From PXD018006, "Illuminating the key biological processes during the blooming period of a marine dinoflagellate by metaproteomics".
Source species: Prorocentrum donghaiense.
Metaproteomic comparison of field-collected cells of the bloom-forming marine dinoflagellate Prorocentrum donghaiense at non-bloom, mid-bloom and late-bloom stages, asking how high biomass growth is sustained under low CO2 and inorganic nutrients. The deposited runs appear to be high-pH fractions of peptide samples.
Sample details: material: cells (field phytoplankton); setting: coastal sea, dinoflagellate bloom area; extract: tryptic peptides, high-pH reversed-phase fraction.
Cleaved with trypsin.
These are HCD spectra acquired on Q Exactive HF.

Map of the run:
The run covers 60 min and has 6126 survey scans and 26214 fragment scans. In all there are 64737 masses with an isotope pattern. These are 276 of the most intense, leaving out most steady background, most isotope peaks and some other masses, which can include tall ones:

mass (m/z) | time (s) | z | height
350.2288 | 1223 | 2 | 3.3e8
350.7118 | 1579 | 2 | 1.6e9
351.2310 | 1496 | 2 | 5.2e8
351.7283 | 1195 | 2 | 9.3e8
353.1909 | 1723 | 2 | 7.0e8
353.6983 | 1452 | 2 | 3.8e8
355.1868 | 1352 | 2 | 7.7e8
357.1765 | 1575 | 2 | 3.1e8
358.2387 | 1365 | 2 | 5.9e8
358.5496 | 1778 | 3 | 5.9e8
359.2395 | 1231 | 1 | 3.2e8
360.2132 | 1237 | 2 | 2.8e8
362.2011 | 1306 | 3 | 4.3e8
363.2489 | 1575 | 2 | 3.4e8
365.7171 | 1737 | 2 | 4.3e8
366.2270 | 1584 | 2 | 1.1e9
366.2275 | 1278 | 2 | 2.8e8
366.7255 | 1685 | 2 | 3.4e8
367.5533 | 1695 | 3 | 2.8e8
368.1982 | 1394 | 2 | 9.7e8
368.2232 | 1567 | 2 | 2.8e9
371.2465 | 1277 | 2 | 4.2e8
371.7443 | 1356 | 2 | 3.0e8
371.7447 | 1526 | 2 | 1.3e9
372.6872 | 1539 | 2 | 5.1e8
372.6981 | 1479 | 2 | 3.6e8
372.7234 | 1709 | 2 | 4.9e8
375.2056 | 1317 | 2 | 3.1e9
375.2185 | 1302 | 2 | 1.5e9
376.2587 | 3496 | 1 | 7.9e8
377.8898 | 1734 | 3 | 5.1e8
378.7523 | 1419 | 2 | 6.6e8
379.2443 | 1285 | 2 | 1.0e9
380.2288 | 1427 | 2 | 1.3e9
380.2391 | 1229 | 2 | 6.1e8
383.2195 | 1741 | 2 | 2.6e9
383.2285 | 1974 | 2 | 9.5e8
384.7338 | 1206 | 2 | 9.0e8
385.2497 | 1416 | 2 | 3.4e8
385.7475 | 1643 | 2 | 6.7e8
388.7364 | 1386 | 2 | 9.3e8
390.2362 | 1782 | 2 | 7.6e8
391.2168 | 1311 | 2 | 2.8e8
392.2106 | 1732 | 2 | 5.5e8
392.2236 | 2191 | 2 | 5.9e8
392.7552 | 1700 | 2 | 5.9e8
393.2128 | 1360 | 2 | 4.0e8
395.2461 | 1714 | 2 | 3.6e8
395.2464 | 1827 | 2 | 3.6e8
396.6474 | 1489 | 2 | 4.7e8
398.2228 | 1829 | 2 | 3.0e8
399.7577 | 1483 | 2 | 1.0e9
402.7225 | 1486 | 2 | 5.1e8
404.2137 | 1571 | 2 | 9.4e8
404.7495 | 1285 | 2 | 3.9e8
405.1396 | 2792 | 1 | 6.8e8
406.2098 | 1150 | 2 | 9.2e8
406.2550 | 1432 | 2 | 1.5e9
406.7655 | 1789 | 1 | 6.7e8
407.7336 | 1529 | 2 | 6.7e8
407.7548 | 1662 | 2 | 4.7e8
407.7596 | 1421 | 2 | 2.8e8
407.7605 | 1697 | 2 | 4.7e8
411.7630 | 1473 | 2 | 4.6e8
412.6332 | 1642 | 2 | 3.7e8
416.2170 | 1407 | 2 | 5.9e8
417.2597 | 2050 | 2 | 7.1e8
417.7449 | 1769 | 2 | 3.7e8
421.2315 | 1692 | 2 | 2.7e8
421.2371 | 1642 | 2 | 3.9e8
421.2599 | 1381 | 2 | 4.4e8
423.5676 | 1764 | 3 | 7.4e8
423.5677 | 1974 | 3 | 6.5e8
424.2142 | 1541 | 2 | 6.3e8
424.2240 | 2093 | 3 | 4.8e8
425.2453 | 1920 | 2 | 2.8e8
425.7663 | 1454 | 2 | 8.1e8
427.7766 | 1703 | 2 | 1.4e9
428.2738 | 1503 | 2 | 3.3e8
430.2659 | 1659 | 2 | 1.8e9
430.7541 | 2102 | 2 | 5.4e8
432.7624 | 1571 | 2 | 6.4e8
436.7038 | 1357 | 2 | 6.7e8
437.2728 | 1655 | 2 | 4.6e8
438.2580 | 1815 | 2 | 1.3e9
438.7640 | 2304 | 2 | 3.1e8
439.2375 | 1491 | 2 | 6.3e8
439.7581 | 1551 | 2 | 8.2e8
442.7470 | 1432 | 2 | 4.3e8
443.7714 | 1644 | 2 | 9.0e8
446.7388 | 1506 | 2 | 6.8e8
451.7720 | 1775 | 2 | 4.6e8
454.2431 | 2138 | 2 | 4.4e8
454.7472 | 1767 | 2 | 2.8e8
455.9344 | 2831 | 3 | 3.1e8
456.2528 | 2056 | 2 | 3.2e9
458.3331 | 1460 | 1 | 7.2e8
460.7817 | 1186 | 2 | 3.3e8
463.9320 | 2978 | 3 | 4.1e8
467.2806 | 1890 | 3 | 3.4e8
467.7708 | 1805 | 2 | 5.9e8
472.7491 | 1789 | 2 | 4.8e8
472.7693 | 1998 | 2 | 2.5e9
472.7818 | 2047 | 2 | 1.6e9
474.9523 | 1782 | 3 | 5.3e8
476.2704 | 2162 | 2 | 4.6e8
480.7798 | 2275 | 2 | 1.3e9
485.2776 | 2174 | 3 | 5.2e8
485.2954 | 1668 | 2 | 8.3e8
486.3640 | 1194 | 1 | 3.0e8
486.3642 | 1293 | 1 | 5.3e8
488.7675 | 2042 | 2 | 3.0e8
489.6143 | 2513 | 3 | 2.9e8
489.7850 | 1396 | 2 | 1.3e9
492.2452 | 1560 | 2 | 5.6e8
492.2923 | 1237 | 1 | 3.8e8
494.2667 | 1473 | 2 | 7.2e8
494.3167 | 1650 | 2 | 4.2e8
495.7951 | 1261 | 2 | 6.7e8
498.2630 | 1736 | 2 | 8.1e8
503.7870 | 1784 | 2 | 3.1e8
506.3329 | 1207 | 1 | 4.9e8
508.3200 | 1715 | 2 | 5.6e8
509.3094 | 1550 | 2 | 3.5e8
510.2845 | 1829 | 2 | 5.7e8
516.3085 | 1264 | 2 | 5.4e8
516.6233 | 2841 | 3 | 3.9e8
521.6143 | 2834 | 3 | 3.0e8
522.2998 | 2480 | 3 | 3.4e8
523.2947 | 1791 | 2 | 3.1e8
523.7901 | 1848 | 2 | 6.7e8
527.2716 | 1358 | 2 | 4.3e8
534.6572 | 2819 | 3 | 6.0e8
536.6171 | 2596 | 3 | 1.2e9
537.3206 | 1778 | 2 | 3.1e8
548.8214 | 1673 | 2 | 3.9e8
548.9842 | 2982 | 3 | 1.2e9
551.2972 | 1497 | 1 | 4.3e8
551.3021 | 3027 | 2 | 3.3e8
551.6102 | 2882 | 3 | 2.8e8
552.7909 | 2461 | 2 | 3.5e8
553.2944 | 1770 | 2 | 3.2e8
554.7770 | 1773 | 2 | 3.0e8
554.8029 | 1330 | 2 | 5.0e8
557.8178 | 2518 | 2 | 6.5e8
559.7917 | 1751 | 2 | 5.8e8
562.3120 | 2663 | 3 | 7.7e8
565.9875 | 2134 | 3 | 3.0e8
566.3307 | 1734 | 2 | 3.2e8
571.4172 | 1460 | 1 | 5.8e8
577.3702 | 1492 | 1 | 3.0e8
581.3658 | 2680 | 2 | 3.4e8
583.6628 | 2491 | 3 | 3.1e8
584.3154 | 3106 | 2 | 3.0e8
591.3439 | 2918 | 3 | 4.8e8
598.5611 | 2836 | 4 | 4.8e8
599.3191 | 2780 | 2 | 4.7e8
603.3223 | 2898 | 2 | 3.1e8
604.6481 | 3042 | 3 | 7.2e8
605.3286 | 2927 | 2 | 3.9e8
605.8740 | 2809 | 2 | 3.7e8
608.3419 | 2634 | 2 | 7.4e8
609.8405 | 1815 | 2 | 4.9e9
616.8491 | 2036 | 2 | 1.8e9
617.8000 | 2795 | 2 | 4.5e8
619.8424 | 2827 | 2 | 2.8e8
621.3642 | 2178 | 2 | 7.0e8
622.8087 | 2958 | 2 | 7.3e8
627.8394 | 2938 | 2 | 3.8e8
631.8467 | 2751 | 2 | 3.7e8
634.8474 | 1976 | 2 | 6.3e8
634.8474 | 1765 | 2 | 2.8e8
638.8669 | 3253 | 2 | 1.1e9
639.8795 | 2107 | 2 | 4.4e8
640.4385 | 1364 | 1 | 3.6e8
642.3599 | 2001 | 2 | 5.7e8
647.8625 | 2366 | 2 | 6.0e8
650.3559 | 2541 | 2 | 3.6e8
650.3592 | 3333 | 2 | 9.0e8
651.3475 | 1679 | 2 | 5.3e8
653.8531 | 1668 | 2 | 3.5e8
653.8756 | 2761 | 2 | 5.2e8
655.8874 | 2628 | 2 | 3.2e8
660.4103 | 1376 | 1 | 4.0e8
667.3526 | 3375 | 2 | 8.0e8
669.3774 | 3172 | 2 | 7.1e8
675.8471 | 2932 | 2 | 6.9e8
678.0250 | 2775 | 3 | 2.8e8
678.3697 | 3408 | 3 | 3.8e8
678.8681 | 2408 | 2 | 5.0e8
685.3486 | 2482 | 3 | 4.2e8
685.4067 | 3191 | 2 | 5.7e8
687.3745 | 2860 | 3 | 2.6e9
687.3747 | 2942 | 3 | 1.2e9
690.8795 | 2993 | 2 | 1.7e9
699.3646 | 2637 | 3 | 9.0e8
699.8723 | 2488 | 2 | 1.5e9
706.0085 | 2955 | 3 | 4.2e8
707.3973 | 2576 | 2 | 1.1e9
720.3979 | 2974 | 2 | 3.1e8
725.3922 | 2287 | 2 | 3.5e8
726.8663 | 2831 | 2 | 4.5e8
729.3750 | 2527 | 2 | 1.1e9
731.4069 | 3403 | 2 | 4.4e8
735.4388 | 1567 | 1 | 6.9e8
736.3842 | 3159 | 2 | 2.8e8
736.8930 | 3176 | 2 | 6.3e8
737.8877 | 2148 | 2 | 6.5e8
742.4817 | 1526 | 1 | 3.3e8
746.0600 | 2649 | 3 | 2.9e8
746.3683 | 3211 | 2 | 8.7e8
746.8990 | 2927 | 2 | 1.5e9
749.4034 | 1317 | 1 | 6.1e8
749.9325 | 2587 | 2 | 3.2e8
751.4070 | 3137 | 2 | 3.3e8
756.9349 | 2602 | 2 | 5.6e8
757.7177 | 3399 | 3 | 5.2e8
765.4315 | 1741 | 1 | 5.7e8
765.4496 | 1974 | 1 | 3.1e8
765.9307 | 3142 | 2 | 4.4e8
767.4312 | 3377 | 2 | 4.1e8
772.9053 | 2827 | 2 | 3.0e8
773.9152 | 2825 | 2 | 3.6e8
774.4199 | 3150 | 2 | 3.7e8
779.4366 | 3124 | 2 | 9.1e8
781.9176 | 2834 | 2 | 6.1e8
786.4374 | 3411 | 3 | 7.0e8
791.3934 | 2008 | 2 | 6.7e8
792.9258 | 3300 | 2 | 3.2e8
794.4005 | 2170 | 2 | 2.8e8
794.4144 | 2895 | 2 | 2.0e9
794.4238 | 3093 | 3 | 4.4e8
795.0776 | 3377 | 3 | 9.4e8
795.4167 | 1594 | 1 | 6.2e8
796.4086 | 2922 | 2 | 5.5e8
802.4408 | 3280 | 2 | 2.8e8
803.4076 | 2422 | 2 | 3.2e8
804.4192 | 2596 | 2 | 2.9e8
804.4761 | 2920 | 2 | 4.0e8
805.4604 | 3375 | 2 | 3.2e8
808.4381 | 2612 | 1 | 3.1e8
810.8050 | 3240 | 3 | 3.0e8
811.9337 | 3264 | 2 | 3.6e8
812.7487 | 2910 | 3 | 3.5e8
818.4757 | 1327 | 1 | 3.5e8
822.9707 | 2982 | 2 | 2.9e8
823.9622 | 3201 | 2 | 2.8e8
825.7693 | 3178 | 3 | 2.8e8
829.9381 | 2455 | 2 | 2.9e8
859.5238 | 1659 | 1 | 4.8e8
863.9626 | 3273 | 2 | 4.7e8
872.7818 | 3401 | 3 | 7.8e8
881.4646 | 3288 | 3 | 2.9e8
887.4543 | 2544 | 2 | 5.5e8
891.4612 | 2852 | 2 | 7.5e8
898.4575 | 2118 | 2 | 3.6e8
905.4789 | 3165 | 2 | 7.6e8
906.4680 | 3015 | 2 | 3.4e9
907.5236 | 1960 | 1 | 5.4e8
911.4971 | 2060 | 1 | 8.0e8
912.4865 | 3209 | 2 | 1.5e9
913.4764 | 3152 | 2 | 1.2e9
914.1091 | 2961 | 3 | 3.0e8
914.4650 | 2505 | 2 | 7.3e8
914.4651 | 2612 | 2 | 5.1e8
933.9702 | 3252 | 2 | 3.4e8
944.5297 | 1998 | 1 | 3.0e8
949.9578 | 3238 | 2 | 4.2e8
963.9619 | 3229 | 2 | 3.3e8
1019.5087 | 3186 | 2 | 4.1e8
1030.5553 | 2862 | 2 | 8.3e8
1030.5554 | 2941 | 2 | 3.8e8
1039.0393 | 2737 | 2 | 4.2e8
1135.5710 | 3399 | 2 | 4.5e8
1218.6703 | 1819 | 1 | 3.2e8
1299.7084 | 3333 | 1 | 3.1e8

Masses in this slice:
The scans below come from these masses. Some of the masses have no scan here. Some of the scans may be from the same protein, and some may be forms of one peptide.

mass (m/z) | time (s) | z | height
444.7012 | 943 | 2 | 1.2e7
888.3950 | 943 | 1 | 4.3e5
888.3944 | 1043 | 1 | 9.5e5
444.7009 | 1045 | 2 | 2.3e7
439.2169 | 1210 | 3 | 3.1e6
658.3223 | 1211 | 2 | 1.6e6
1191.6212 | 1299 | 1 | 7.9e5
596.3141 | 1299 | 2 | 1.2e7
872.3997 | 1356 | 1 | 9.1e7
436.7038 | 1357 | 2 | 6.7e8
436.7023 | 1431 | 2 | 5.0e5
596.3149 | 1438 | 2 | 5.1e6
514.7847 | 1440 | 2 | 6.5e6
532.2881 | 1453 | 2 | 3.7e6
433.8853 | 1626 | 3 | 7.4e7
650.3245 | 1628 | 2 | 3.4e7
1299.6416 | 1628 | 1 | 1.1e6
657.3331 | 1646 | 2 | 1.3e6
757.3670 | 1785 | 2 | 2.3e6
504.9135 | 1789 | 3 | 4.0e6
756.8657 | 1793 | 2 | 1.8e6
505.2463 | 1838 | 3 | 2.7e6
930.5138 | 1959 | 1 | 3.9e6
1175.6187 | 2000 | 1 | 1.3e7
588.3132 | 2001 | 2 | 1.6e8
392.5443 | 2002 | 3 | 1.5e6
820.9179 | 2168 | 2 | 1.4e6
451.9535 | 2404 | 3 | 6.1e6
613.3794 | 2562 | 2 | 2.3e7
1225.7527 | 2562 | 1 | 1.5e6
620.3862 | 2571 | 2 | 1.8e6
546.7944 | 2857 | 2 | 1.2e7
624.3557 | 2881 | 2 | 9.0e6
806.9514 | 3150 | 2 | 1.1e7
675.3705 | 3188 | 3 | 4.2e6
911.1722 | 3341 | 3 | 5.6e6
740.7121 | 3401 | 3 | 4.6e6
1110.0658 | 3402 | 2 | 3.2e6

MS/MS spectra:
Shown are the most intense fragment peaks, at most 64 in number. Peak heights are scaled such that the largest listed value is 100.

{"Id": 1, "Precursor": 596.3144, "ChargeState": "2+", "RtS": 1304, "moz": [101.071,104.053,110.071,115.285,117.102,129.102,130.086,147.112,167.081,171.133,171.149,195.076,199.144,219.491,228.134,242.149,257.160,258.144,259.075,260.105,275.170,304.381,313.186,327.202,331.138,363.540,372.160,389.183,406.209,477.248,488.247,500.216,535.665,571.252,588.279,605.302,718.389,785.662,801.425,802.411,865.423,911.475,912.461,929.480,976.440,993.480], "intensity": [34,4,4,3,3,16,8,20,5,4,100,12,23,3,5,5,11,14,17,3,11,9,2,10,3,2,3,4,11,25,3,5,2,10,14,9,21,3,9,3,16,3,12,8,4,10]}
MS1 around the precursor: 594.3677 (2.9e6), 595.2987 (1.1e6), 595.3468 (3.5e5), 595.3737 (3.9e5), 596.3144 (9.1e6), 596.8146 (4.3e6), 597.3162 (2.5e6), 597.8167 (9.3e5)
Best hit: VVQM(ox)LQAMQK (almost certain, 99%)
Protein: Uncharacterized protein (PCOR1329_LOCUS33872, A0ABN9SYR4, Prorocentrum cordatum)
Marked peaks: Imm-Q = 101.071, Imm-M = 104.053, y1-H2O = 129.102, y1-NH3 = 130.086, y1 = 147.112, a2 = 171.149, b2 = 199.144, VQ internal = 228.134, LQ internal = 242.149, y2-H2O = 257.160, y2-NH3 = 258.144, MQ internal = 260.105, y2 = 275.170, LQA internal = 313.186, b3 = 327.202, y3-NH3 = 389.183, y3 = 406.209, y4 = 477.248, y5-NH3 = 588.279, y5 = 605.302, y6 = 718.389, y7-CH4SO = 801.425, y7 = 865.423, y8-CH4SO = 929.480, y8 = 993.480

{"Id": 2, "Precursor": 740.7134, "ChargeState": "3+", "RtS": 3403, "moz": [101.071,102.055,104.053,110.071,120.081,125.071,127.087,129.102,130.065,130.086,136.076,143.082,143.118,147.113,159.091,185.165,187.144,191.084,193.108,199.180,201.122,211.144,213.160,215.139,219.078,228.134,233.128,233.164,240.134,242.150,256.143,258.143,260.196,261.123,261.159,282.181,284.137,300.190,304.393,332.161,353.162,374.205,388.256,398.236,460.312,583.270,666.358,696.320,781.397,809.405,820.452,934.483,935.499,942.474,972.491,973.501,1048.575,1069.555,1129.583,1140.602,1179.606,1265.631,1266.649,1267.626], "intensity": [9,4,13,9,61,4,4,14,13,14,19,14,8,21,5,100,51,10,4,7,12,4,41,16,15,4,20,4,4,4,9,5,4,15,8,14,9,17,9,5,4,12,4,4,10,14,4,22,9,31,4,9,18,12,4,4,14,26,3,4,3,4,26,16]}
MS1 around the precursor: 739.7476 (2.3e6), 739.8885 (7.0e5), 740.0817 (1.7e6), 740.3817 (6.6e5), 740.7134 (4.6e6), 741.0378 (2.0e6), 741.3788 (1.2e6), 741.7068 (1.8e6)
Best hit: TISMLTGDFLAPYLLSSFDK with an M+1 precursor (more likely than not, 65%)
Protein: EF-hand domain-containing protein (PCOR1329_LOCUS59897, A0ABN9VRX5, Prorocentrum cordatum), if the peptide is right
Marked peaks: Imm-M = 104.053, Imm-F = 120.081, y1-H2O = 129.102, y1-NH3 = 130.086, Imm-Y = 136.076, y1 = 147.113, a2 = 187.144, b2 = 215.139, LAP internal = 282.181, ISM internal = 332.161, PYL internal = 374.205, y5 = 583.270, y8 = 972.491, y8 13C = 973.501, y9 = 1069.555, y10 = 1140.602

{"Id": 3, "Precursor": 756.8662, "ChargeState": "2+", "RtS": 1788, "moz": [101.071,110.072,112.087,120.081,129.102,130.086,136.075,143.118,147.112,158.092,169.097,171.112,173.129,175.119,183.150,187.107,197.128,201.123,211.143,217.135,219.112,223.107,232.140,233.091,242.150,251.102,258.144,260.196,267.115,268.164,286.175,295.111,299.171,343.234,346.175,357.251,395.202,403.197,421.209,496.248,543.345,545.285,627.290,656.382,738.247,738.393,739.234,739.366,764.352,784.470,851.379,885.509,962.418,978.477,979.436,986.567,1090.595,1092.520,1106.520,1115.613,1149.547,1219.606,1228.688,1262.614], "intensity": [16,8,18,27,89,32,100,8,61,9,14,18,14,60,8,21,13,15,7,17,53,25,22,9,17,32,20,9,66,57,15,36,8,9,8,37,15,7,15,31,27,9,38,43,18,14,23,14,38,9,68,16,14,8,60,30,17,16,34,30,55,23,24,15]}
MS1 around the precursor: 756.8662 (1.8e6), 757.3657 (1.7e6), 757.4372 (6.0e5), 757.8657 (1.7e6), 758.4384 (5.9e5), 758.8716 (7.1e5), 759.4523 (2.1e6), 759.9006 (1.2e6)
Best hit: YSLGLQSHMTYGR (almost certain, 99%)
Protein: Small COPII coat GTPase SAR1 (PCOR1329_LOCUS54425, A0ABN9V3V9, Prorocentrum cordatum)
Marked peaks: Imm-Q = 101.071, Imm-H = 110.072, Imm-R-NH3 = 112.087, Imm-Y = 136.075, y1-NH3 = 158.092, y1 = 175.119, a2 = 223.107, y2 = 232.140, b2-H2O = 233.091, b2 = 251.102, SLG internal = 258.144, GLQ internal = 299.171, b3-H2O = 346.175, y3 = 395.202, b4-H2O = 403.197, b4 = 421.209, y4 = 496.248, y5 = 627.290, y6 = 764.352, y7 = 851.379, y8-NH3 = 962.418, y8 = 979.436, y9 = 1092.520, y10 = 1149.547, y11 = 1262.614

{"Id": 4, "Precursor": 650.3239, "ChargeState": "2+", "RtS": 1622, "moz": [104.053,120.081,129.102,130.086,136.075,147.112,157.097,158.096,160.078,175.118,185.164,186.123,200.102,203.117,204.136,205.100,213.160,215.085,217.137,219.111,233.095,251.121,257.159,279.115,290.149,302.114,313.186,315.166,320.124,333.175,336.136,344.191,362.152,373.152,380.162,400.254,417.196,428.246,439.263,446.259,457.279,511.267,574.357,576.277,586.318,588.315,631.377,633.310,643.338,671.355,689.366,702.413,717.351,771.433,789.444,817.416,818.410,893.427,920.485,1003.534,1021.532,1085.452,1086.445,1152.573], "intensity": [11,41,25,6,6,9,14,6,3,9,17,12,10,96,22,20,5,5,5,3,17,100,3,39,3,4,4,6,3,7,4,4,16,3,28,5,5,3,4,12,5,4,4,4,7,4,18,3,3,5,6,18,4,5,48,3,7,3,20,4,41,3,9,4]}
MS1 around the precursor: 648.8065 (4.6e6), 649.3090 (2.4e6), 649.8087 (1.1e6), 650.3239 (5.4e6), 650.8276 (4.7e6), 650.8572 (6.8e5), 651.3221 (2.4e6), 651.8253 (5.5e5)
Best hit: FMTMSAGKLEGK (almost certain, 99%)
Protein: Thioredoxin domain-containing protein (PCOR1329_LOCUS60672, A0ABN9VS78, Prorocentrum cordatum)
Marked peaks: Imm-M = 104.053, Imm-F = 120.081, y1-H2O = 129.102, y1-NH3 = 130.086, y1 = 147.112, y2-H2O = 186.123, y2 = 204.136, MT-CO internal = 205.100, MT-H2O internal = 215.085, MT internal = 233.095, a2 = 251.121, AGK internal = 257.159, b2 = 279.115, TMS-H2O internal = 302.114, y3-H2O = 315.166, TMS internal = 320.124, y3 = 333.175, SAGK internal = 344.191, b3-H2O = 362.152, b3 = 380.162, y4-H2O = 428.246, y4 = 446.259, y10^2 = 511.267, y5 = 574.357, y6 = 631.377, y7 = 702.413, y8-H2O = 771.433, y8 = 789.444, y9 = 920.485, y10 = 1021.532, y11 = 1152.573

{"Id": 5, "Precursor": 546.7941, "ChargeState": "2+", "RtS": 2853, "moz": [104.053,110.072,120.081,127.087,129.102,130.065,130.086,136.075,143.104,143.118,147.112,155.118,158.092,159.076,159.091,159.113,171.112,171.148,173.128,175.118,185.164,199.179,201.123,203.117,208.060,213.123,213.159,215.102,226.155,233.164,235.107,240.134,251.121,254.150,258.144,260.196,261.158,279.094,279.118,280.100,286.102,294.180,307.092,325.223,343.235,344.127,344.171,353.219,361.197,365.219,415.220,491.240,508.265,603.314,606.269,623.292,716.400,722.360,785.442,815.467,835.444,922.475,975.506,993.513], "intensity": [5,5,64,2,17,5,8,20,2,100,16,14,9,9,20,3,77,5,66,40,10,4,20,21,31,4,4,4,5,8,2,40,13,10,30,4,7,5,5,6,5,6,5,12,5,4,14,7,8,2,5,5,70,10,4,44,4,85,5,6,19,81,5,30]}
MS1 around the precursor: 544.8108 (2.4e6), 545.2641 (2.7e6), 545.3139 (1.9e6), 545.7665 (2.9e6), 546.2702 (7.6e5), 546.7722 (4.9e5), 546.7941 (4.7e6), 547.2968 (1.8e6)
Best hit: VASIVDFWR (almost certain, 99%)
Protein: EF-hand domain-containing protein (PCOR1329_LOCUS59897, A0ABN9VRX5, Prorocentrum cordatum)
Marked peaks: Imm-F = 120.081, a2 = 143.118, y1-NH3 = 158.092, AS internal = 159.076, Imm-W = 159.091, b2 = 171.112, SI-CO internal = 173.128, y1 = 175.118, IV-CO internal = 185.164, SI internal = 201.123, IV internal = 213.159, VD internal = 215.102, b3-H2O = 240.134, b3 = 258.144, y2-NH3 = 344.171, b4-H2O = 353.219, y2 = 361.197, SIVD internal = 415.220, y3-NH3 = 491.240, y3 = 508.265, y4-NH3 = 606.269, y4 = 623.292, y5 = 722.360, y6 = 835.444, y7 = 922.475, y8-H2O = 975.506, y8 = 993.513

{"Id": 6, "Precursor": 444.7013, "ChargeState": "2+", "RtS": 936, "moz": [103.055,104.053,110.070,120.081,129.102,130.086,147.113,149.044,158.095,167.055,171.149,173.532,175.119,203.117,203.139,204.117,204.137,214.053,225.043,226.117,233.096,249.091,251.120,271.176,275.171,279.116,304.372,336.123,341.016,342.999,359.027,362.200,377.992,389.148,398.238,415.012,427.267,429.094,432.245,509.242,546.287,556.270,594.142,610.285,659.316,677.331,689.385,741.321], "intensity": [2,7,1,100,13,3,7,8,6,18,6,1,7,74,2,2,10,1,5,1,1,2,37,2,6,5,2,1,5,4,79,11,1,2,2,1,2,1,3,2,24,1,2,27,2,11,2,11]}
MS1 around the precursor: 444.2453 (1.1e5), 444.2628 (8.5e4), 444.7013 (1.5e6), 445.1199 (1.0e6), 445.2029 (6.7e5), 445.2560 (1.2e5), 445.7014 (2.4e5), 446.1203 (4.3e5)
Compared with scan 4, the neutral mass is about 411.25 Da lighter. Recurring here: scan 4's b2, y1 and y2. Moved by the same mass: that scan's y9 to 509.242 (y5 here), y10 to 610.285 (y6 here), y11 to 741.321 (y7 here).
Best hit: FMTM(ox)SAGK (almost certain, 99%)
Protein: Thioredoxin domain-containing protein (PCOR1329_LOCUS60672, A0ABN9VS78, Prorocentrum cordatum)
Marked peaks: Imm-M = 104.053, Imm-F = 120.081, y1-H2O = 129.102, y1-NH3 = 130.086, y1 = 147.113, y2 = 204.137, MT internal = 233.096, TM(ox) internal = 249.091, a2 = 251.120, y3 = 275.171, b2 = 279.116, TM(ox)S internal = 336.123, y4 = 362.200, y5 = 509.242, y6-CH4SO = 546.287, y6 = 610.285, y7-CH4SO = 677.331, y7 = 741.321

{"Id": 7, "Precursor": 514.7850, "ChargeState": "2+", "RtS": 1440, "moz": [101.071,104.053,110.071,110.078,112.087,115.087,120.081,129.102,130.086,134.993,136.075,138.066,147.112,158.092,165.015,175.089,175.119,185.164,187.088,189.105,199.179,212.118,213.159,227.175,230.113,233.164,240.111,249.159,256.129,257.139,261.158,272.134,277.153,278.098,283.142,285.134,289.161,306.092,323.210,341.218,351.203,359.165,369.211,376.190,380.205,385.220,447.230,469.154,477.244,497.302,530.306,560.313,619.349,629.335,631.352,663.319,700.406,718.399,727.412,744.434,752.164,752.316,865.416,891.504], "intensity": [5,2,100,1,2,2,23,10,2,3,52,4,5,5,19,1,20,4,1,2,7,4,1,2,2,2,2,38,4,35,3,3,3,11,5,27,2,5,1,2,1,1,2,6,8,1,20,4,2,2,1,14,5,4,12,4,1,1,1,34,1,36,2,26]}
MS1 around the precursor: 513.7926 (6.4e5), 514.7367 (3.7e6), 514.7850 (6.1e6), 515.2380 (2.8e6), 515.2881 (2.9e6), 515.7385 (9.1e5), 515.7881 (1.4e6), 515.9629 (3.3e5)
Best hit: HFLTQLNR (almost certain, 99%)
Protein: CobW C-terminal domain-containing protein (PCOR1329_LOCUS60875, A0ABN9VST8, Prorocentrum cordatum)
Marked peaks: Imm-Q = 101.071, Imm-H = 110.071, Imm-R-NH3 = 112.087, Imm-F = 120.081, y1-NH3 = 158.092, y1 = 175.119, TQ internal = 230.113, FL-CO internal = 233.164, a2 = 257.139, FL internal = 261.158, y2-NH3 = 272.134, b2 = 285.134, y2 = 289.161, b3-H2O = 380.205, y3-NH3 = 385.220, y4 = 530.306, y5 = 631.352, y6-NH3 = 727.412, y6 = 744.434, y7 = 891.504

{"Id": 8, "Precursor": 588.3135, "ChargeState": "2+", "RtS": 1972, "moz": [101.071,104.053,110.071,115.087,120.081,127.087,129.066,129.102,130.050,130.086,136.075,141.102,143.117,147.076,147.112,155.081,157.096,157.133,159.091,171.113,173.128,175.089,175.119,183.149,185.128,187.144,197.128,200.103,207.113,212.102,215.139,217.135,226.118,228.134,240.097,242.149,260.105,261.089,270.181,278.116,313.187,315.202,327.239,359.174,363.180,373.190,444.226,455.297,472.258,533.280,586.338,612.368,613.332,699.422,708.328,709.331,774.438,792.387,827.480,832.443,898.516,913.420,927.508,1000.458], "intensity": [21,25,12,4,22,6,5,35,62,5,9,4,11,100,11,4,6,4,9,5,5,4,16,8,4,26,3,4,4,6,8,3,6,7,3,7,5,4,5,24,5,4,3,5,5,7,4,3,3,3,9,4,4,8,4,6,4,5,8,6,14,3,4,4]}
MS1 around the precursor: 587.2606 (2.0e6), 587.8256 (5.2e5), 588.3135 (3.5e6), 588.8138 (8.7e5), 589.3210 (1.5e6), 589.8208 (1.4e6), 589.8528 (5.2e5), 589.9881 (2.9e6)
Best hit: KVVQMLQAMQ (almost certain, 99%)
Protein: Uncharacterized protein (PCOR1329_LOCUS33872, A0ABN9SYR4, Prorocentrum cordatum)
Marked peaks: Imm-Q = 101.071, Imm-M = 104.053, y1-H2O = 129.066, y1-NH3 = 130.050, y1 = 147.076, QA internal = 200.103, VQ internal = 228.134, LQ internal = 242.149, y2-H2O = 260.105, y2-NH3 = 261.089, y2 = 278.116, LQA internal = 313.187, b3 = 327.239, VQM internal = 359.174, QML internal = 373.190, MLQA internal = 444.226, b4 = 455.297, VQML internal = 472.258, b5 = 586.338, b6 = 699.422, b7 = 827.480, b8 = 898.516

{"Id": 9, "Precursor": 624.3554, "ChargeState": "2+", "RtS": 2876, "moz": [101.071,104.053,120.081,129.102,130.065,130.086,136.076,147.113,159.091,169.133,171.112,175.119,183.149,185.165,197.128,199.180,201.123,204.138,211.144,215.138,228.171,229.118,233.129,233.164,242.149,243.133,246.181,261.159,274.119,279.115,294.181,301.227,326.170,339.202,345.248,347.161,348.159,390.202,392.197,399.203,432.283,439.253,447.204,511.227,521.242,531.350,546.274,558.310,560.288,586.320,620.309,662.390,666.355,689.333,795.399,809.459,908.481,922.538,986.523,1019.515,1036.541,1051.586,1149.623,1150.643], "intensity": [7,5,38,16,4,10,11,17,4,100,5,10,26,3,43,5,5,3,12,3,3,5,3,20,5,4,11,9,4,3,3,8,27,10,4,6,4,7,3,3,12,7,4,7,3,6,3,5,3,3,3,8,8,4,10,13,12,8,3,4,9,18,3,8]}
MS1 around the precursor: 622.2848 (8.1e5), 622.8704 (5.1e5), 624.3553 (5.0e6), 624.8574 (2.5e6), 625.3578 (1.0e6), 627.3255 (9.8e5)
Best hit: PVELFMVSVVK (almost certain, 99%)
Protein: Small COPII coat GTPase SAR1 (PCOR1329_LOCUS54425, A0ABN9V3V9, Prorocentrum cordatum)
Marked peaks: Imm-M = 104.053, Imm-F = 120.081, y1-H2O = 129.102, y1-NH3 = 130.086, y1 = 147.113, a2 = 169.133, b2 = 197.128, VE-CO internal = 201.123, EL-CO internal = 215.138, y2-H2O = 228.171, VE internal = 229.118, LF-CO internal = 233.164, EL internal = 243.133, y2 = 246.181, LF internal = 261.159, FM internal = 279.115, b3 = 326.170, y3 = 345.248, ELF internal = 390.202, LFM internal = 392.197, y4 = 432.283, b4 = 439.253, ELFM internal = 521.242, y5 = 531.350, b5 = 586.320, y6 = 662.390, y7 = 809.459, y8 = 922.538, y9 = 1051.586, y10 = 1150.643

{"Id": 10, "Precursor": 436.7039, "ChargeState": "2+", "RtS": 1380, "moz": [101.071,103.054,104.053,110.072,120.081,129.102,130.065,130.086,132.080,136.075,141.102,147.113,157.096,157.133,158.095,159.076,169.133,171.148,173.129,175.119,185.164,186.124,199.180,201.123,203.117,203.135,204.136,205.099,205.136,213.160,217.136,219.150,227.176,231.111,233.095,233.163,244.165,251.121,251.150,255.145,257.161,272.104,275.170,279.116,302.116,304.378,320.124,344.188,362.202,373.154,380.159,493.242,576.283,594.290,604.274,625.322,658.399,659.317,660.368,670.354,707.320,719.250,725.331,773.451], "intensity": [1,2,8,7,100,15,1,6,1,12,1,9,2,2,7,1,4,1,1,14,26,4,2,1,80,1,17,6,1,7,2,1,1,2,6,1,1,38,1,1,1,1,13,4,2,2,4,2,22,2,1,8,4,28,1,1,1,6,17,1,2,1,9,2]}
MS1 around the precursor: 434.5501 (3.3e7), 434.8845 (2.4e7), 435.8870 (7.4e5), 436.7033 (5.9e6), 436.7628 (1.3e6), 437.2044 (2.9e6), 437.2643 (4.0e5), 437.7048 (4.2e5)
Compared with scan 6, this peptide measures about 15.99 Da lighter. Shared peaks include scan 6's b2, y1, y2, y3 and y4. Shifted by that mass: scan 6's y5 to 493.242, y6 to 594.290, y7 to 725.331.
Best hit: FMTMSAGK (almost certain, 99%)
Protein: Thioredoxin domain-containing protein (PCOR1329_LOCUS60672, A0ABN9VS78, Prorocentrum cordatum)
Marked peaks: Imm-M = 104.053, Imm-F = 120.081, y1-H2O = 129.102, y1-NH3 = 130.086, y1 = 147.113, SA internal = 159.076, y2-H2O = 186.124, y2 = 204.136, MT-CO internal = 205.099, MT internal = 233.095, a2 = 251.121, y3-H2O = 257.161, y3 = 275.170, b2 = 279.116, TMS-H2O internal = 302.116, TMS internal = 320.124, y4-H2O = 344.188, y4 = 362.202, b3 = 380.159, y5 = 493.242, y6-H2O = 576.283, y6 = 594.290, y7-H2O = 707.320, y7 = 725.331

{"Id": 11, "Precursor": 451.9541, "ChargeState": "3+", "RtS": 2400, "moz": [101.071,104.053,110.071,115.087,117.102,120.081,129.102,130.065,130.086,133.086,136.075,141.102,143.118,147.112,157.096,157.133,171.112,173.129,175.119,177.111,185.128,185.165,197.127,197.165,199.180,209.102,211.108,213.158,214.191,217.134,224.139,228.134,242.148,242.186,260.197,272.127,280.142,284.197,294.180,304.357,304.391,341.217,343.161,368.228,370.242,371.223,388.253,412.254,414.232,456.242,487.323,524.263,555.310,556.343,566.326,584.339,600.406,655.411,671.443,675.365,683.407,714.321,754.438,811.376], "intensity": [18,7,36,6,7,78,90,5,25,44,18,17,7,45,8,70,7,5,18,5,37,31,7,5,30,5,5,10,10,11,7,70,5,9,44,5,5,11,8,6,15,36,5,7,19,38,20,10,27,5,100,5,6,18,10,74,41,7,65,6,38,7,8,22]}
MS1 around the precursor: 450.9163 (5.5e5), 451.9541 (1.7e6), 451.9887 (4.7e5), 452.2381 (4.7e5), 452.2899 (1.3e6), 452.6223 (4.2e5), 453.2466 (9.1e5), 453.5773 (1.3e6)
Best hit: KIGDLGVAIVQIK (almost certain, 99%)
Protein: Uncharacterized protein (PCOR1329_LOCUS33872, A0ABN9SYR4, Prorocentrum cordatum)
Marked peaks: Imm-Q = 101.071, y1-H2O = 129.102, y1-NH3 = 130.086, b3-H2O^2 = 141.102, y1 = 147.112, a2 = 214.191, GVA internal = 228.134, b2 = 242.186, y2 = 260.197, VAI internal = 284.197, IVQ internal = 341.217, GDLG internal = 343.161, y3-H2O = 370.242, y3 = 388.253, AIVQ internal = 412.254, b4 = 414.232, y4 = 487.323, a6 = 556.343, b6-H2O = 566.326, b6 = 584.339, y5 = 600.406, a7 = 655.411, y6 = 671.443, b7 = 683.407, b8 = 754.438

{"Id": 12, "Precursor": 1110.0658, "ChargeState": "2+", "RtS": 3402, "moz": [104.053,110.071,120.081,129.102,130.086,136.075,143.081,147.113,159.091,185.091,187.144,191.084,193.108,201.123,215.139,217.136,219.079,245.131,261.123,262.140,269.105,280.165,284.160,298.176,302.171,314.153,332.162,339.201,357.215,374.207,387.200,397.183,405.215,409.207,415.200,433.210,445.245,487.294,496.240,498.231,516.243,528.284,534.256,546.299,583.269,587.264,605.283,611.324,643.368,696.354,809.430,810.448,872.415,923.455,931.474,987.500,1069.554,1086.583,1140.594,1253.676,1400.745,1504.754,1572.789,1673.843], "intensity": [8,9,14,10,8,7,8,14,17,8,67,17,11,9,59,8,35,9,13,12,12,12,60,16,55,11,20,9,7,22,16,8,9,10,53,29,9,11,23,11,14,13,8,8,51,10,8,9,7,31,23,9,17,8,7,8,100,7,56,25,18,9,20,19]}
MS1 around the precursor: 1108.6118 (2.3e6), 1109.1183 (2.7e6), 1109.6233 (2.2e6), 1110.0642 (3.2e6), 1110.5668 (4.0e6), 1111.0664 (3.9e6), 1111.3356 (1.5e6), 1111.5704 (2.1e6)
Best hit: TISMLTGDFLAPYLLSSFDK (almost certain, 99%)
Protein: EF-hand domain-containing protein (PCOR1329_LOCUS59897, A0ABN9VRX5, Prorocentrum cordatum)
Marked peaks: Imm-M = 104.053, Imm-F = 120.081, y1-H2O = 129.102, y1-NH3 = 130.086, Imm-Y = 136.075, y1 = 147.113, a2 = 187.144, SM-CO internal = 191.084, IS internal = 201.123, b2 = 215.139, ML-CO internal = 217.136, SM internal = 219.079, ML internal = 245.131, PY internal = 261.123, y2 = 262.140, b3-H2O = 284.160, b3 = 302.171, ISM-H2O internal = 314.153, ISM internal = 332.162, PYL internal = 374.207, a4 = 405.215, y3 = 409.207, b4-H2O = 415.200, b4 = 433.210, ISML internal = 445.245, PYLL internal = 487.294, y4 = 496.240, b5-H2O = 528.284, b5 = 546.299, y5 = 583.269, y6 = 696.354, y9 = 1069.554, y10 = 1140.594, y11 = 1253.676, y12 = 1400.745, y14 = 1572.789, y15 = 1673.843

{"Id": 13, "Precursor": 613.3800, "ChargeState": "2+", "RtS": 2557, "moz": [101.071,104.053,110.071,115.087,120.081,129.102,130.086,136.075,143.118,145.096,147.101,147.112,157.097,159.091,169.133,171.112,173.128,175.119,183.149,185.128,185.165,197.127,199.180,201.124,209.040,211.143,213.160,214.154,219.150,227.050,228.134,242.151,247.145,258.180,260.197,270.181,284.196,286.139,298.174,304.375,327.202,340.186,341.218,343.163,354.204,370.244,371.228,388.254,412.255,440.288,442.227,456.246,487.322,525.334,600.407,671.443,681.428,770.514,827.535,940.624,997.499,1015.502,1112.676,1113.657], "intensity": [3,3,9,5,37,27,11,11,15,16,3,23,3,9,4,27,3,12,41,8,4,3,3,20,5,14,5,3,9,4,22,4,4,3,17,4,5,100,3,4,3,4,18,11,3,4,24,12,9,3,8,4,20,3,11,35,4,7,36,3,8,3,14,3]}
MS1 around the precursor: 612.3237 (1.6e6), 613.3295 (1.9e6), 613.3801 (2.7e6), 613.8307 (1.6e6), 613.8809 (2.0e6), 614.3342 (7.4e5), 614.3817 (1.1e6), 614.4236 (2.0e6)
Against scan 11, this peptide measures about 128.10 Da lighter. Shared peaks include scan 11's y1, y2, y3, y4, y5 and y6. Moved by the same mass: that scan's b4 to 286.139 (b3 here), b6 to 456.246 (b5 here).
Best hit: IGDLGVAIVQIK (almost certain, 99%)
Protein: Uncharacterized protein (PCOR1329_LOCUS33872, A0ABN9SYR4, Prorocentrum cordatum)
Marked peaks: Imm-Q = 101.071, y1-H2O = 129.102, y1-NH3 = 130.086, a2 = 143.118, y1 = 147.112, GV internal = 157.097, b2 = 171.112, AI internal = 185.128, IV-CO internal = 185.165, IV internal = 213.160, QI-CO internal = 214.154, VQ internal = 228.134, QI internal = 242.151, y2 = 260.197, LGV internal = 270.181, VAI internal = 284.196, b3 = 286.139, IVQ internal = 341.218, GDLG internal = 343.163, y3-H2O = 370.244, y3-NH3 = 371.228, y3 = 388.254, AIVQ internal = 412.255, b5 = 456.246, y4 = 487.322, y5 = 600.407, y6 = 671.443, y7 = 770.514, y8 = 827.535, y9 = 940.624, y11 = 1112.676

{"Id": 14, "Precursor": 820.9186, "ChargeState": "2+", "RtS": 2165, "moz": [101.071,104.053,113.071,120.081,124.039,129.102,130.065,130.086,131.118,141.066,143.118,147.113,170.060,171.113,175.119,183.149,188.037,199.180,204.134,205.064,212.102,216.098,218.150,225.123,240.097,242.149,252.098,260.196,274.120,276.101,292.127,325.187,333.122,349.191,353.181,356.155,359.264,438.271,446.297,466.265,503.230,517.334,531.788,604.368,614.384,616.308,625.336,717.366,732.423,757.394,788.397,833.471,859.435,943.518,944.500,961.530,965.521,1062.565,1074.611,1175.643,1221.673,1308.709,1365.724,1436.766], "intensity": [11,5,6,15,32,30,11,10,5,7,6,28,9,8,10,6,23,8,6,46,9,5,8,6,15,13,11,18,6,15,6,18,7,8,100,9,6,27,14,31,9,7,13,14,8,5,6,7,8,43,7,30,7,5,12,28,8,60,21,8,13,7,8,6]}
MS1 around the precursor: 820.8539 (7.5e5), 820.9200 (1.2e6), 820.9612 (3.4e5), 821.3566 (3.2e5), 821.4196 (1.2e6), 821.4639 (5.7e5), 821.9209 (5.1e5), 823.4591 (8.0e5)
Best hit: GM(ox)AGSFLQTQSASVLK (almost certain, 99%)
Protein: Uncharacterized protein (PCOR1329_LOCUS33872, A0ABN9SYR4, Prorocentrum cordatum)
Marked peaks: Imm-Q = 101.071, Imm-M = 104.053, Imm-F = 120.081, y1-H2O = 129.102, y1-NH3 = 130.086, b2-CH4SO = 141.066, y1 = 147.113, b2 = 205.064, b3-CH4SO = 212.102, AGS internal = 216.098, y2 = 260.196, GSF-H2O internal = 274.120, b3 = 276.101, GSF internal = 292.127, b4 = 333.122, b5-CH4SO = 356.155, y3 = 359.264, y4 = 446.297, y5 = 517.334, y6 = 604.368, b7-CH4SO = 616.308, y7 = 732.423, y8 = 833.471, y9-H2O = 943.518, y9-NH3 = 944.500, y9 = 961.530, y10 = 1074.611, y11 = 1221.673, y12 = 1308.709, y13 = 1365.724, y14 = 1436.766

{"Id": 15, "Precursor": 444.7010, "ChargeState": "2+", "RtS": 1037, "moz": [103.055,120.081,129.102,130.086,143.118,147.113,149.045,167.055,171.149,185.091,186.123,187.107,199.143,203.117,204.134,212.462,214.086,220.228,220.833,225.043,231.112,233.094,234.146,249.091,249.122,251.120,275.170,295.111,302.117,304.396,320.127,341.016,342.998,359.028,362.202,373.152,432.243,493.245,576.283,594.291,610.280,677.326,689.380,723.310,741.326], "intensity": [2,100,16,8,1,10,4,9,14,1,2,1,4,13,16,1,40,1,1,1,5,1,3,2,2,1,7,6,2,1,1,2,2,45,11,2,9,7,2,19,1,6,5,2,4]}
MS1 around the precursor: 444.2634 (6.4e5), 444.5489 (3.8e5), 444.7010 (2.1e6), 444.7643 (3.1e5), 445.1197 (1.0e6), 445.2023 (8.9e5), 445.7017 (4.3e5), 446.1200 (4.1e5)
Same precursor as scan 6, but 2 min later. A modification may sit on another residue here, which would move the fragments between the two sites. Recurring here: scan 6's y1, y2, y3, y4 and y7.
Best hit: FM(ox)TMSAGK (almost certain, 99%)
Protein: Thioredoxin domain-containing protein (PCOR1329_LOCUS60672, A0ABN9VS78, Prorocentrum cordatum)
Marked peaks: Imm-F = 120.081, y1-H2O = 129.102, y1-NH3 = 130.086, y1 = 147.113, y2-H2O = 186.123, y2-NH3 = 187.107, y2 = 204.134, b2-CH4SO = 231.112, TM internal = 233.094, M(ox)T internal = 249.091, y3 = 275.170, b2 = 295.111, TMS-H2O internal = 302.117, TMS internal = 320.127, y4 = 362.202, y5 = 493.245, y6-H2O = 576.283, y6 = 594.291, y7-CH4SO = 677.326, y7-H2O = 723.310, y7 = 741.326

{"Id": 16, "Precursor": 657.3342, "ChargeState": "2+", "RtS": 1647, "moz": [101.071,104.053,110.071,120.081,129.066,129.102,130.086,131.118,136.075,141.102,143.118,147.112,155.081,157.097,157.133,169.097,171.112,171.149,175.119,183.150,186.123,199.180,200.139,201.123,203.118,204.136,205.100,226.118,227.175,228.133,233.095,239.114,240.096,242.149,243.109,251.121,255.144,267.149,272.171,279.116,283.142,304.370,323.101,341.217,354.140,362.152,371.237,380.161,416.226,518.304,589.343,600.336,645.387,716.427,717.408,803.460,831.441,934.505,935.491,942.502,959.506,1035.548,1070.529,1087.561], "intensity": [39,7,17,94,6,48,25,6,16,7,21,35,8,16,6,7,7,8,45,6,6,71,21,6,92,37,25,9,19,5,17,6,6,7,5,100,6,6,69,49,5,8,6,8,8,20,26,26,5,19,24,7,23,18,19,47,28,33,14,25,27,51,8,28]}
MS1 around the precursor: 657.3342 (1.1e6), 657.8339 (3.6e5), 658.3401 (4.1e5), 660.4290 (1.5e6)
Relative to scan 4, the neutral mass is about 14.02 Da heavier. Recurring here: scan 4's b2, b3, y1 and y2. Shifted by that mass: scan 4's y6 to 645.387, y7 to 716.427, y8 to 803.460, y9 to 934.505, y10 to 1035.548.
Best hit: FMTMSAGKLE(me)GK (about even, 50%); FMTMSAGK(me)LEGK (less likely, 35%)
Positional isomers that this scan does not fully resolve.
Protein: Thioredoxin domain-containing protein (PCOR1329_LOCUS60672, A0ABN9VS78, Prorocentrum cordatum)
Marked peaks (best match): Imm-M = 104.053, Imm-F = 120.081, y1-H2O = 129.102, y1-NH3 = 130.086, y1 = 147.112, y2-H2O = 186.123, y2 = 204.136, a2 = 251.121, b2 = 279.116, b3-H2O = 362.152, b3 = 380.161, y6 = 645.387, y7 = 716.427, y8 = 803.460, y9 = 934.505, y10 = 1035.548

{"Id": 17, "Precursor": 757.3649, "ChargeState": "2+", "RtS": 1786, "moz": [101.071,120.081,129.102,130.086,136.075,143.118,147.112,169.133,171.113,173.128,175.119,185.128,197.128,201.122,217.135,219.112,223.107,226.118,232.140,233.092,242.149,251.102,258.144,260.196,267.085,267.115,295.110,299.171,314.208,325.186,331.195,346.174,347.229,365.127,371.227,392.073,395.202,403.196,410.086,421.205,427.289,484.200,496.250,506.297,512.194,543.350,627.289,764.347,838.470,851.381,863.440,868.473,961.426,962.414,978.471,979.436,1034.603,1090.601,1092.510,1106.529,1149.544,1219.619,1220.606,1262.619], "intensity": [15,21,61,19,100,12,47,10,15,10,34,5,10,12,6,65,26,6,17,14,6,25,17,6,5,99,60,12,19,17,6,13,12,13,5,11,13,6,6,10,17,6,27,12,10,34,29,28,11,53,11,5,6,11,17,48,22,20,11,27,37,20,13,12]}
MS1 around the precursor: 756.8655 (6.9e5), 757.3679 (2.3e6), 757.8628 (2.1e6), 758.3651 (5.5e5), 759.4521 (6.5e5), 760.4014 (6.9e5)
Best hit: YSLGLQSHMTYGR with an M+1 precursor (almost certain, 99%)
Protein: Small COPII coat GTPase SAR1 (PCOR1329_LOCUS54425, A0ABN9V3V9, Prorocentrum cordatum)
Marked peaks: Imm-Q = 101.071, Imm-Y = 136.075, y1 = 175.119, a2 = 223.107, y2 = 232.140, b2-H2O = 233.092, b2 = 251.102, SLG internal = 258.144, GLQ internal = 299.171, b3-H2O = 346.174, SLGL internal = 371.227, y3 = 395.202, b4-H2O = 403.196, b4 = 421.205, y4 = 496.250, y5 = 627.289, y6 = 764.347, y7 = 851.381, y8-H2O = 961.426, y8-NH3 = 962.414, y8 = 979.436, y10 = 1149.544, y11 = 1262.619

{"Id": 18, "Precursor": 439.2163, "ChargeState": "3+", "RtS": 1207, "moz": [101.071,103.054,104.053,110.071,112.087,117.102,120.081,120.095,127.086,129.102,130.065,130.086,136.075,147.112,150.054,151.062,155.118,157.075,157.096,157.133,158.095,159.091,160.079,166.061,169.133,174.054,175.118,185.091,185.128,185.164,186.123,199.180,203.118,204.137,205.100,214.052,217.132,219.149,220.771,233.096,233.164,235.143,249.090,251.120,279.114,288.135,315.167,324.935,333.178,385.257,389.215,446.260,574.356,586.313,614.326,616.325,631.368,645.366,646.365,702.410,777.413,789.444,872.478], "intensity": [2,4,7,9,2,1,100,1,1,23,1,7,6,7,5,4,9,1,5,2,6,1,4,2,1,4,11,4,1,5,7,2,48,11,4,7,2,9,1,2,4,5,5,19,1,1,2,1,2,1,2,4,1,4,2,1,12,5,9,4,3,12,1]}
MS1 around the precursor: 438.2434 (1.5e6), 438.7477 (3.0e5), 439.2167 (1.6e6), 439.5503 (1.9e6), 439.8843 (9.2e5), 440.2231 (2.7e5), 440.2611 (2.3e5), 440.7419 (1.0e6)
Compared with scan 4, this peptide measures about 15.99 Da heavier. Shared peaks include that scan's y1, y2, y3, y4, y5, y6, y7 and y8.
Best hit: FMTM(ox)SAGKLEGK (highly likely, 95%)
Protein: Thioredoxin domain-containing protein (PCOR1329_LOCUS60672, A0ABN9VS78, Prorocentrum cordatum)
Marked peaks: Imm-M = 104.053, Imm-F = 120.081, y1-H2O = 129.102, y1-NH3 = 130.086, y1 = 147.112, y2-H2O = 186.123, y2 = 204.137, MT-CO internal = 205.100, MT internal = 233.096, TM(ox) internal = 249.090, a2 = 251.120, b2 = 279.114, y3-H2O = 315.167, y3 = 333.178, y4 = 446.260, y5 = 574.356, y6 = 631.368, y7 = 702.410, y8 = 789.444, y9-CH4SO = 872.478

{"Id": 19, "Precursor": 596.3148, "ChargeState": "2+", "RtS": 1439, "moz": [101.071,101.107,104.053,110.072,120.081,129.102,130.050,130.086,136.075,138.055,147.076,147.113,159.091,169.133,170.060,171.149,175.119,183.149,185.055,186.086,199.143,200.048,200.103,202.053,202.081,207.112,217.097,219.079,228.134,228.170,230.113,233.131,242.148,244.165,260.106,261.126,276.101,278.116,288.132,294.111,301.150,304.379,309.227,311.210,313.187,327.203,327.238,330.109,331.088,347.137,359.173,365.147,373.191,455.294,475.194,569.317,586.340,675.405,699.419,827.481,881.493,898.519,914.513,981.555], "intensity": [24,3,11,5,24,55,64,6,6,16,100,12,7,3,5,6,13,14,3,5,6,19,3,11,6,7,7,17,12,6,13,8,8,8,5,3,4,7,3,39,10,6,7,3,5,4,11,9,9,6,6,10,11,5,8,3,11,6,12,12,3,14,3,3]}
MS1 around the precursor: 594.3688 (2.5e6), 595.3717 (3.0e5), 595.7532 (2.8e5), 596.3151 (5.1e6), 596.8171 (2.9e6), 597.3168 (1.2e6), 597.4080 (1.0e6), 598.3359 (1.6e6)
Compared with scan 8, the neutral mass is about 16.00 Da heavier. Recurring here: scan 8's b3, b4, b5, b6, b7, b8 and y1. Moved by the same mass: scan 8's y2 to 294.111.
Best hit: KVVQMLQAM(ox)Q (almost certain, 99%)
Protein: Uncharacterized protein (PCOR1329_LOCUS33872, A0ABN9SYR4, Prorocentrum cordatum)
Marked peaks: Imm-Q = 101.071, a1 = 101.107, Imm-M = 104.053, y1-NH3 = 130.050, y1 = 147.076, VV-CO internal = 171.149, VV internal = 199.143, QA internal = 200.103, AM(ox) internal = 219.079, VQ internal = 228.134, b2 = 228.170, y2-CH4SO = 230.113, LQ internal = 242.148, QM internal = 260.106, y2-H2O = 276.101, y2 = 294.111, y3-CH4SO = 301.150, b3-H2O = 309.227, LQA internal = 313.187, VVQ internal = 327.203, b3 = 327.238, y3-H2O = 347.137, VQM internal = 359.173, y3 = 365.147, QML internal = 373.191, b4 = 455.294, y4-H2O = 475.194, b5-NH3 = 569.317, b5 = 586.340, b6 = 699.419, b7 = 827.481, b8-NH3 = 881.493, b8 = 898.519, b9-CH4SO = 981.555

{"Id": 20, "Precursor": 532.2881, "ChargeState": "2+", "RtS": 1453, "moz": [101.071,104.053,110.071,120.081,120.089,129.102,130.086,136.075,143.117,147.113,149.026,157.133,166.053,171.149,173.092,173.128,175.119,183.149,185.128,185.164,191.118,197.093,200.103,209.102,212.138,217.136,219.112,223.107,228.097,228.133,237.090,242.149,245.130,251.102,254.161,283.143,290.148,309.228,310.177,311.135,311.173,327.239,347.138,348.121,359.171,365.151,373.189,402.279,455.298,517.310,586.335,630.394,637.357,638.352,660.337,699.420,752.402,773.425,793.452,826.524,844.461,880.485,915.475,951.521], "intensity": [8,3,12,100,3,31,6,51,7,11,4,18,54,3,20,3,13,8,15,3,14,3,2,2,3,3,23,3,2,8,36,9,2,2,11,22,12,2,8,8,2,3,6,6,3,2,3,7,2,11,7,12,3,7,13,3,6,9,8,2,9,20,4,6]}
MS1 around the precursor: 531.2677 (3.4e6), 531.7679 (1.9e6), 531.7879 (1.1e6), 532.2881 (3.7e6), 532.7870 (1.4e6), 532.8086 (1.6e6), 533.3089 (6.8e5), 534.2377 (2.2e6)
Against scan 19, the neutral mass is about 128.05 Da lighter. Recurring here: scan 19's b3, b4, b5 and b6. Moved by the same mass: scan 19's y2 to 166.053 (y1 here), y3 to 237.090 (y2 here).
Best hit: KVVQMLQAM(ox) (almost certain, 99%)
Protein: Uncharacterized protein (PCOR1329_LOCUS33872, A0ABN9SYR4, Prorocentrum cordatum)
Marked peaks: Imm-Q = 101.071, Imm-M = 104.053, y1 = 166.053, y2-CH4SO = 173.092, y2 = 237.090, b3-H2O = 309.228, b3 = 327.239, y3-H2O = 347.138, y3-NH3 = 348.121, y3 = 365.151, b4 = 455.298, b5 = 586.335, b6 = 699.420

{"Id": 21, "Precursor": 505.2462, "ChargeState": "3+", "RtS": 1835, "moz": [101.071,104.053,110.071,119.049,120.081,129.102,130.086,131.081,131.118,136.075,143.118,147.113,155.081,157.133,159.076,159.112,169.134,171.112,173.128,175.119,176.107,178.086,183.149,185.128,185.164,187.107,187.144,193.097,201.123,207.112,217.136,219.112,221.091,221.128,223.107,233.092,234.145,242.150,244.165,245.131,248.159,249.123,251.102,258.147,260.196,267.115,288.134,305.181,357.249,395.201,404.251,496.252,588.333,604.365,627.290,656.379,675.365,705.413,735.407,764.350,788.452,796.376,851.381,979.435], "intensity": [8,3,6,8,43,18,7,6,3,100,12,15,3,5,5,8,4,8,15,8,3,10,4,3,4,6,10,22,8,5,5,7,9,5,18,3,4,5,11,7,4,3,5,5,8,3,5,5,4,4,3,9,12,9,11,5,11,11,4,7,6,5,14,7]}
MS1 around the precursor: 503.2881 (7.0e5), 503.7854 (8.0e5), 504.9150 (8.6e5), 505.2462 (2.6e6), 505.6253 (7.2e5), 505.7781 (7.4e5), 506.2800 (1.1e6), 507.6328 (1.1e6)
Best hit: YSLGLQSHMTYGR with an M+1 precursor (almost certain, 98%)
Protein: Small COPII coat GTPase SAR1 (PCOR1329_LOCUS54425, A0ABN9V3V9, Prorocentrum cordatum)
Marked peaks: Imm-Q = 101.071, Imm-M = 104.053, Imm-H = 110.071, Imm-Y = 136.075, y1 = 175.119, a2 = 223.107, b2-H2O = 233.092, b2 = 251.102, SLG internal = 258.147, y3 = 395.201, y4 = 496.252, y5 = 627.290, y6 = 764.350, y7 = 851.381, y8 = 979.435

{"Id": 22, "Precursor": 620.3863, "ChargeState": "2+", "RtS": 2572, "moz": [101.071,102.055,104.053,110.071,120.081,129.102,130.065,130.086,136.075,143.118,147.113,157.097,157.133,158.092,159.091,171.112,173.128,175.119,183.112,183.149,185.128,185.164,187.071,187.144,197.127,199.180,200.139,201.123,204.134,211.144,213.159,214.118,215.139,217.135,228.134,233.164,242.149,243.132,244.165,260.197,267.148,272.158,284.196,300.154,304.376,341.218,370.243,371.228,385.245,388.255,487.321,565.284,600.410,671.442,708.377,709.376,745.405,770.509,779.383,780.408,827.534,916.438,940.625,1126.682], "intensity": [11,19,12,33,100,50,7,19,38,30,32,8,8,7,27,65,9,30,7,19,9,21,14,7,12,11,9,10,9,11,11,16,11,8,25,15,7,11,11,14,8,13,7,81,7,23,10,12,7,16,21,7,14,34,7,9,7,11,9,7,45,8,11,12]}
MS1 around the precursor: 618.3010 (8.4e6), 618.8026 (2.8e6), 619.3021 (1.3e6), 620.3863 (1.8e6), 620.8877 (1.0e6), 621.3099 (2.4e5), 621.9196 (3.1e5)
Best hit: unknown

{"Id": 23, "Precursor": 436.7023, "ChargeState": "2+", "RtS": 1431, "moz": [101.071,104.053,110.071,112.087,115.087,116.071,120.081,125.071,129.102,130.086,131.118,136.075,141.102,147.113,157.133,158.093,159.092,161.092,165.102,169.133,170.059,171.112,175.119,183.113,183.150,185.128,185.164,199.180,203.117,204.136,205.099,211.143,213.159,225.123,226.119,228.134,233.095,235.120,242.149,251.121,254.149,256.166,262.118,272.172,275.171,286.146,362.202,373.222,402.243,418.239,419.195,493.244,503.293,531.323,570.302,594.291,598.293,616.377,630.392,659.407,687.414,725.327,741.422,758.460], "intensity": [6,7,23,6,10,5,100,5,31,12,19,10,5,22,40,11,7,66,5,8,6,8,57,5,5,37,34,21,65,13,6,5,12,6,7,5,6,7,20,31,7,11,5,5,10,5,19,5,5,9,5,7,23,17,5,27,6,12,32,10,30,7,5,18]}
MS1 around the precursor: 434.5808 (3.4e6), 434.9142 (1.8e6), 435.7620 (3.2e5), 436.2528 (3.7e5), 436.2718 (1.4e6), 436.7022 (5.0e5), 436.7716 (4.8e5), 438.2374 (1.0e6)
The same precursor as scan 10. Shared peaks include that scan's y1, y2, y3, y4, y5, y6 and y7.
Best hit: FMTMSAGK (almost certain, 99%)
Protein: Thioredoxin domain-containing protein (PCOR1329_LOCUS60672, A0ABN9VS78, Prorocentrum cordatum)
Marked peaks: Imm-M = 104.053, Imm-F = 120.081, y1-H2O = 129.102, y1-NH3 = 130.086, y1 = 147.113, y2 = 204.136, a2 = 251.121, y3 = 275.171, y4 = 362.202, y5 = 493.244, y6 = 594.291, y7 = 725.327

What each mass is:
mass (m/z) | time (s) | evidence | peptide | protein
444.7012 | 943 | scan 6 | FMTM(ox)SAGK | Thioredoxin domain-containing protein (A0ABN9VS78)
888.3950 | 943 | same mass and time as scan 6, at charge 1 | FMTM(ox)SAGK | Thioredoxin domain-containing protein (A0ABN9VS78)
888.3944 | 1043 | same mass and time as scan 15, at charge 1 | FM(ox)TMSAGK | Thioredoxin domain-containing protein (A0ABN9VS78)
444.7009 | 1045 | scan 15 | FM(ox)TMSAGK | Thioredoxin domain-containing protein (A0ABN9VS78)
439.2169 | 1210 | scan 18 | FMTM(ox)SAGKLEGK | Thioredoxin domain-containing protein (A0ABN9VS78)
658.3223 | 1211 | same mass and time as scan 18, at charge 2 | FMTM(ox)SAGKLEGK | Thioredoxin domain-containing protein (A0ABN9VS78)
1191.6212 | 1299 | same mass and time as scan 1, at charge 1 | VVQM(ox)LQAMQK | Uncharacterized protein (A0ABN9SYR4)
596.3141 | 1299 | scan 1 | VVQM(ox)LQAMQK | Uncharacterized protein (A0ABN9SYR4)
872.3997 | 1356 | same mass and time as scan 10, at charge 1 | FMTMSAGK | Thioredoxin domain-containing protein (A0ABN9VS78)
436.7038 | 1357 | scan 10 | FMTMSAGK | Thioredoxin domain-containing protein (A0ABN9VS78)
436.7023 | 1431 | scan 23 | FMTMSAGK | Thioredoxin domain-containing protein (A0ABN9VS78)
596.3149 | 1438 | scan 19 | KVVQMLQAM(ox)Q | Uncharacterized protein (A0ABN9SYR4)
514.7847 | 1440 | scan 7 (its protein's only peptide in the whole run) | HFLTQLNR | CobW C-terminal domain-containing protein (A0ABN9VST8) (rests on one peptide)
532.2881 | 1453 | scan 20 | KVVQMLQAM(ox) | Uncharacterized protein (A0ABN9SYR4)
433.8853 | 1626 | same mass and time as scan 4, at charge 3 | FMTMSAGKLEGK | Thioredoxin domain-containing protein (A0ABN9VS78)
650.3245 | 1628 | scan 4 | FMTMSAGKLEGK | Thioredoxin domain-containing protein (A0ABN9VS78)
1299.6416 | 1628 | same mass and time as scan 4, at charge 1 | FMTMSAGKLEGK | Thioredoxin domain-containing protein (A0ABN9VS78)
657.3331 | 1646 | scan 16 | FMTMSAGKLE(me)GK (site uncertain) | Thioredoxin domain-containing protein (A0ABN9VS78)
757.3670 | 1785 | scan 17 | YSLGLQSHMTYGR with an M+1 precursor | Small COPII coat GTPase SAR1 (A0ABN9V3V9)
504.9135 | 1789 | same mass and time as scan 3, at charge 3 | YSLGLQSHMTYGR | Small COPII coat GTPase SAR1 (A0ABN9V3V9)
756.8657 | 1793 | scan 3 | YSLGLQSHMTYGR | Small COPII coat GTPase SAR1 (A0ABN9V3V9)
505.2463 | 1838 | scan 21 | YSLGLQSHMTYGR with an M+1 precursor | Small COPII coat GTPase SAR1 (A0ABN9V3V9)
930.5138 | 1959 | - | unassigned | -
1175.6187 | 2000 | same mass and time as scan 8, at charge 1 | KVVQMLQAMQ | Uncharacterized protein (A0ABN9SYR4)
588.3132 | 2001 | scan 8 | KVVQMLQAMQ | Uncharacterized protein (A0ABN9SYR4)
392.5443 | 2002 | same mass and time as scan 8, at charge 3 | KVVQMLQAMQ | Uncharacterized protein (A0ABN9SYR4)
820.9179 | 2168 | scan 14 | GM(ox)AGSFLQTQSASVLK | Uncharacterized protein (A0ABN9SYR4)
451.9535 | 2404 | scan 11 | KIGDLGVAIVQIK | Uncharacterized protein (A0ABN9SYR4)
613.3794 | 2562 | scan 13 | IGDLGVAIVQIK | Uncharacterized protein (A0ABN9SYR4)
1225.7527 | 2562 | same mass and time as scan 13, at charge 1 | IGDLGVAIVQIK | Uncharacterized protein (A0ABN9SYR4)
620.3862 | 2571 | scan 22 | unassigned | -
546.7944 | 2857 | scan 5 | VASIVDFWR | EF-hand domain-containing protein (A0ABN9VRX5)
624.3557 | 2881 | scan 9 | PVELFMVSVVK | Small COPII coat GTPase SAR1 (A0ABN9V3V9)
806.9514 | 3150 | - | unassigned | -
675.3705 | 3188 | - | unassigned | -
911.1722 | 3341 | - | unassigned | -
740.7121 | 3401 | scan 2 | TISMLTGDFLAPYLLSSFDK with an M+1 precursor (uncertain) | EF-hand domain-containing protein (A0ABN9VRX5), if the peptide is right
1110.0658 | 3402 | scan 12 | TISMLTGDFLAPYLLSSFDK | EF-hand domain-containing protein (A0ABN9VRX5)

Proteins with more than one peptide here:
- Scans 1, 8, 11, 13, 14, 19 and 20: 6 peptides of Uncharacterized protein (PCOR1329_LOCUS33872, A0ABN9SYR4, Prorocentrum cordatum). These scans cover residues 62-72, 183-198 and 290-302 of its 757 residues.
- Scans 3, 9, 17 and 21: 2 peptides of Small COPII coat GTPase SAR1 (PCOR1329_LOCUS54425, A0ABN9V3V9, Prorocentrum cordatum). These scans cover residues 144-156 and 167-177 of its 193 residues.
- Scans 4, 6, 10, 15, 16, 18 and 23: 2 peptides of Thioredoxin domain-containing protein (PCOR1329_LOCUS60672, A0ABN9VS78, Prorocentrum cordatum). These scans cover residues 461-472 of its 503 residues.
- Scans 5 and 12: 2 peptides of EF-hand domain-containing protein (PCOR1329_LOCUS59897, A0ABN9VRX5, Prorocentrum cordatum). These scans cover residues 55-74 and 438-446 of its 597 residues. Scan 2 may belong here too.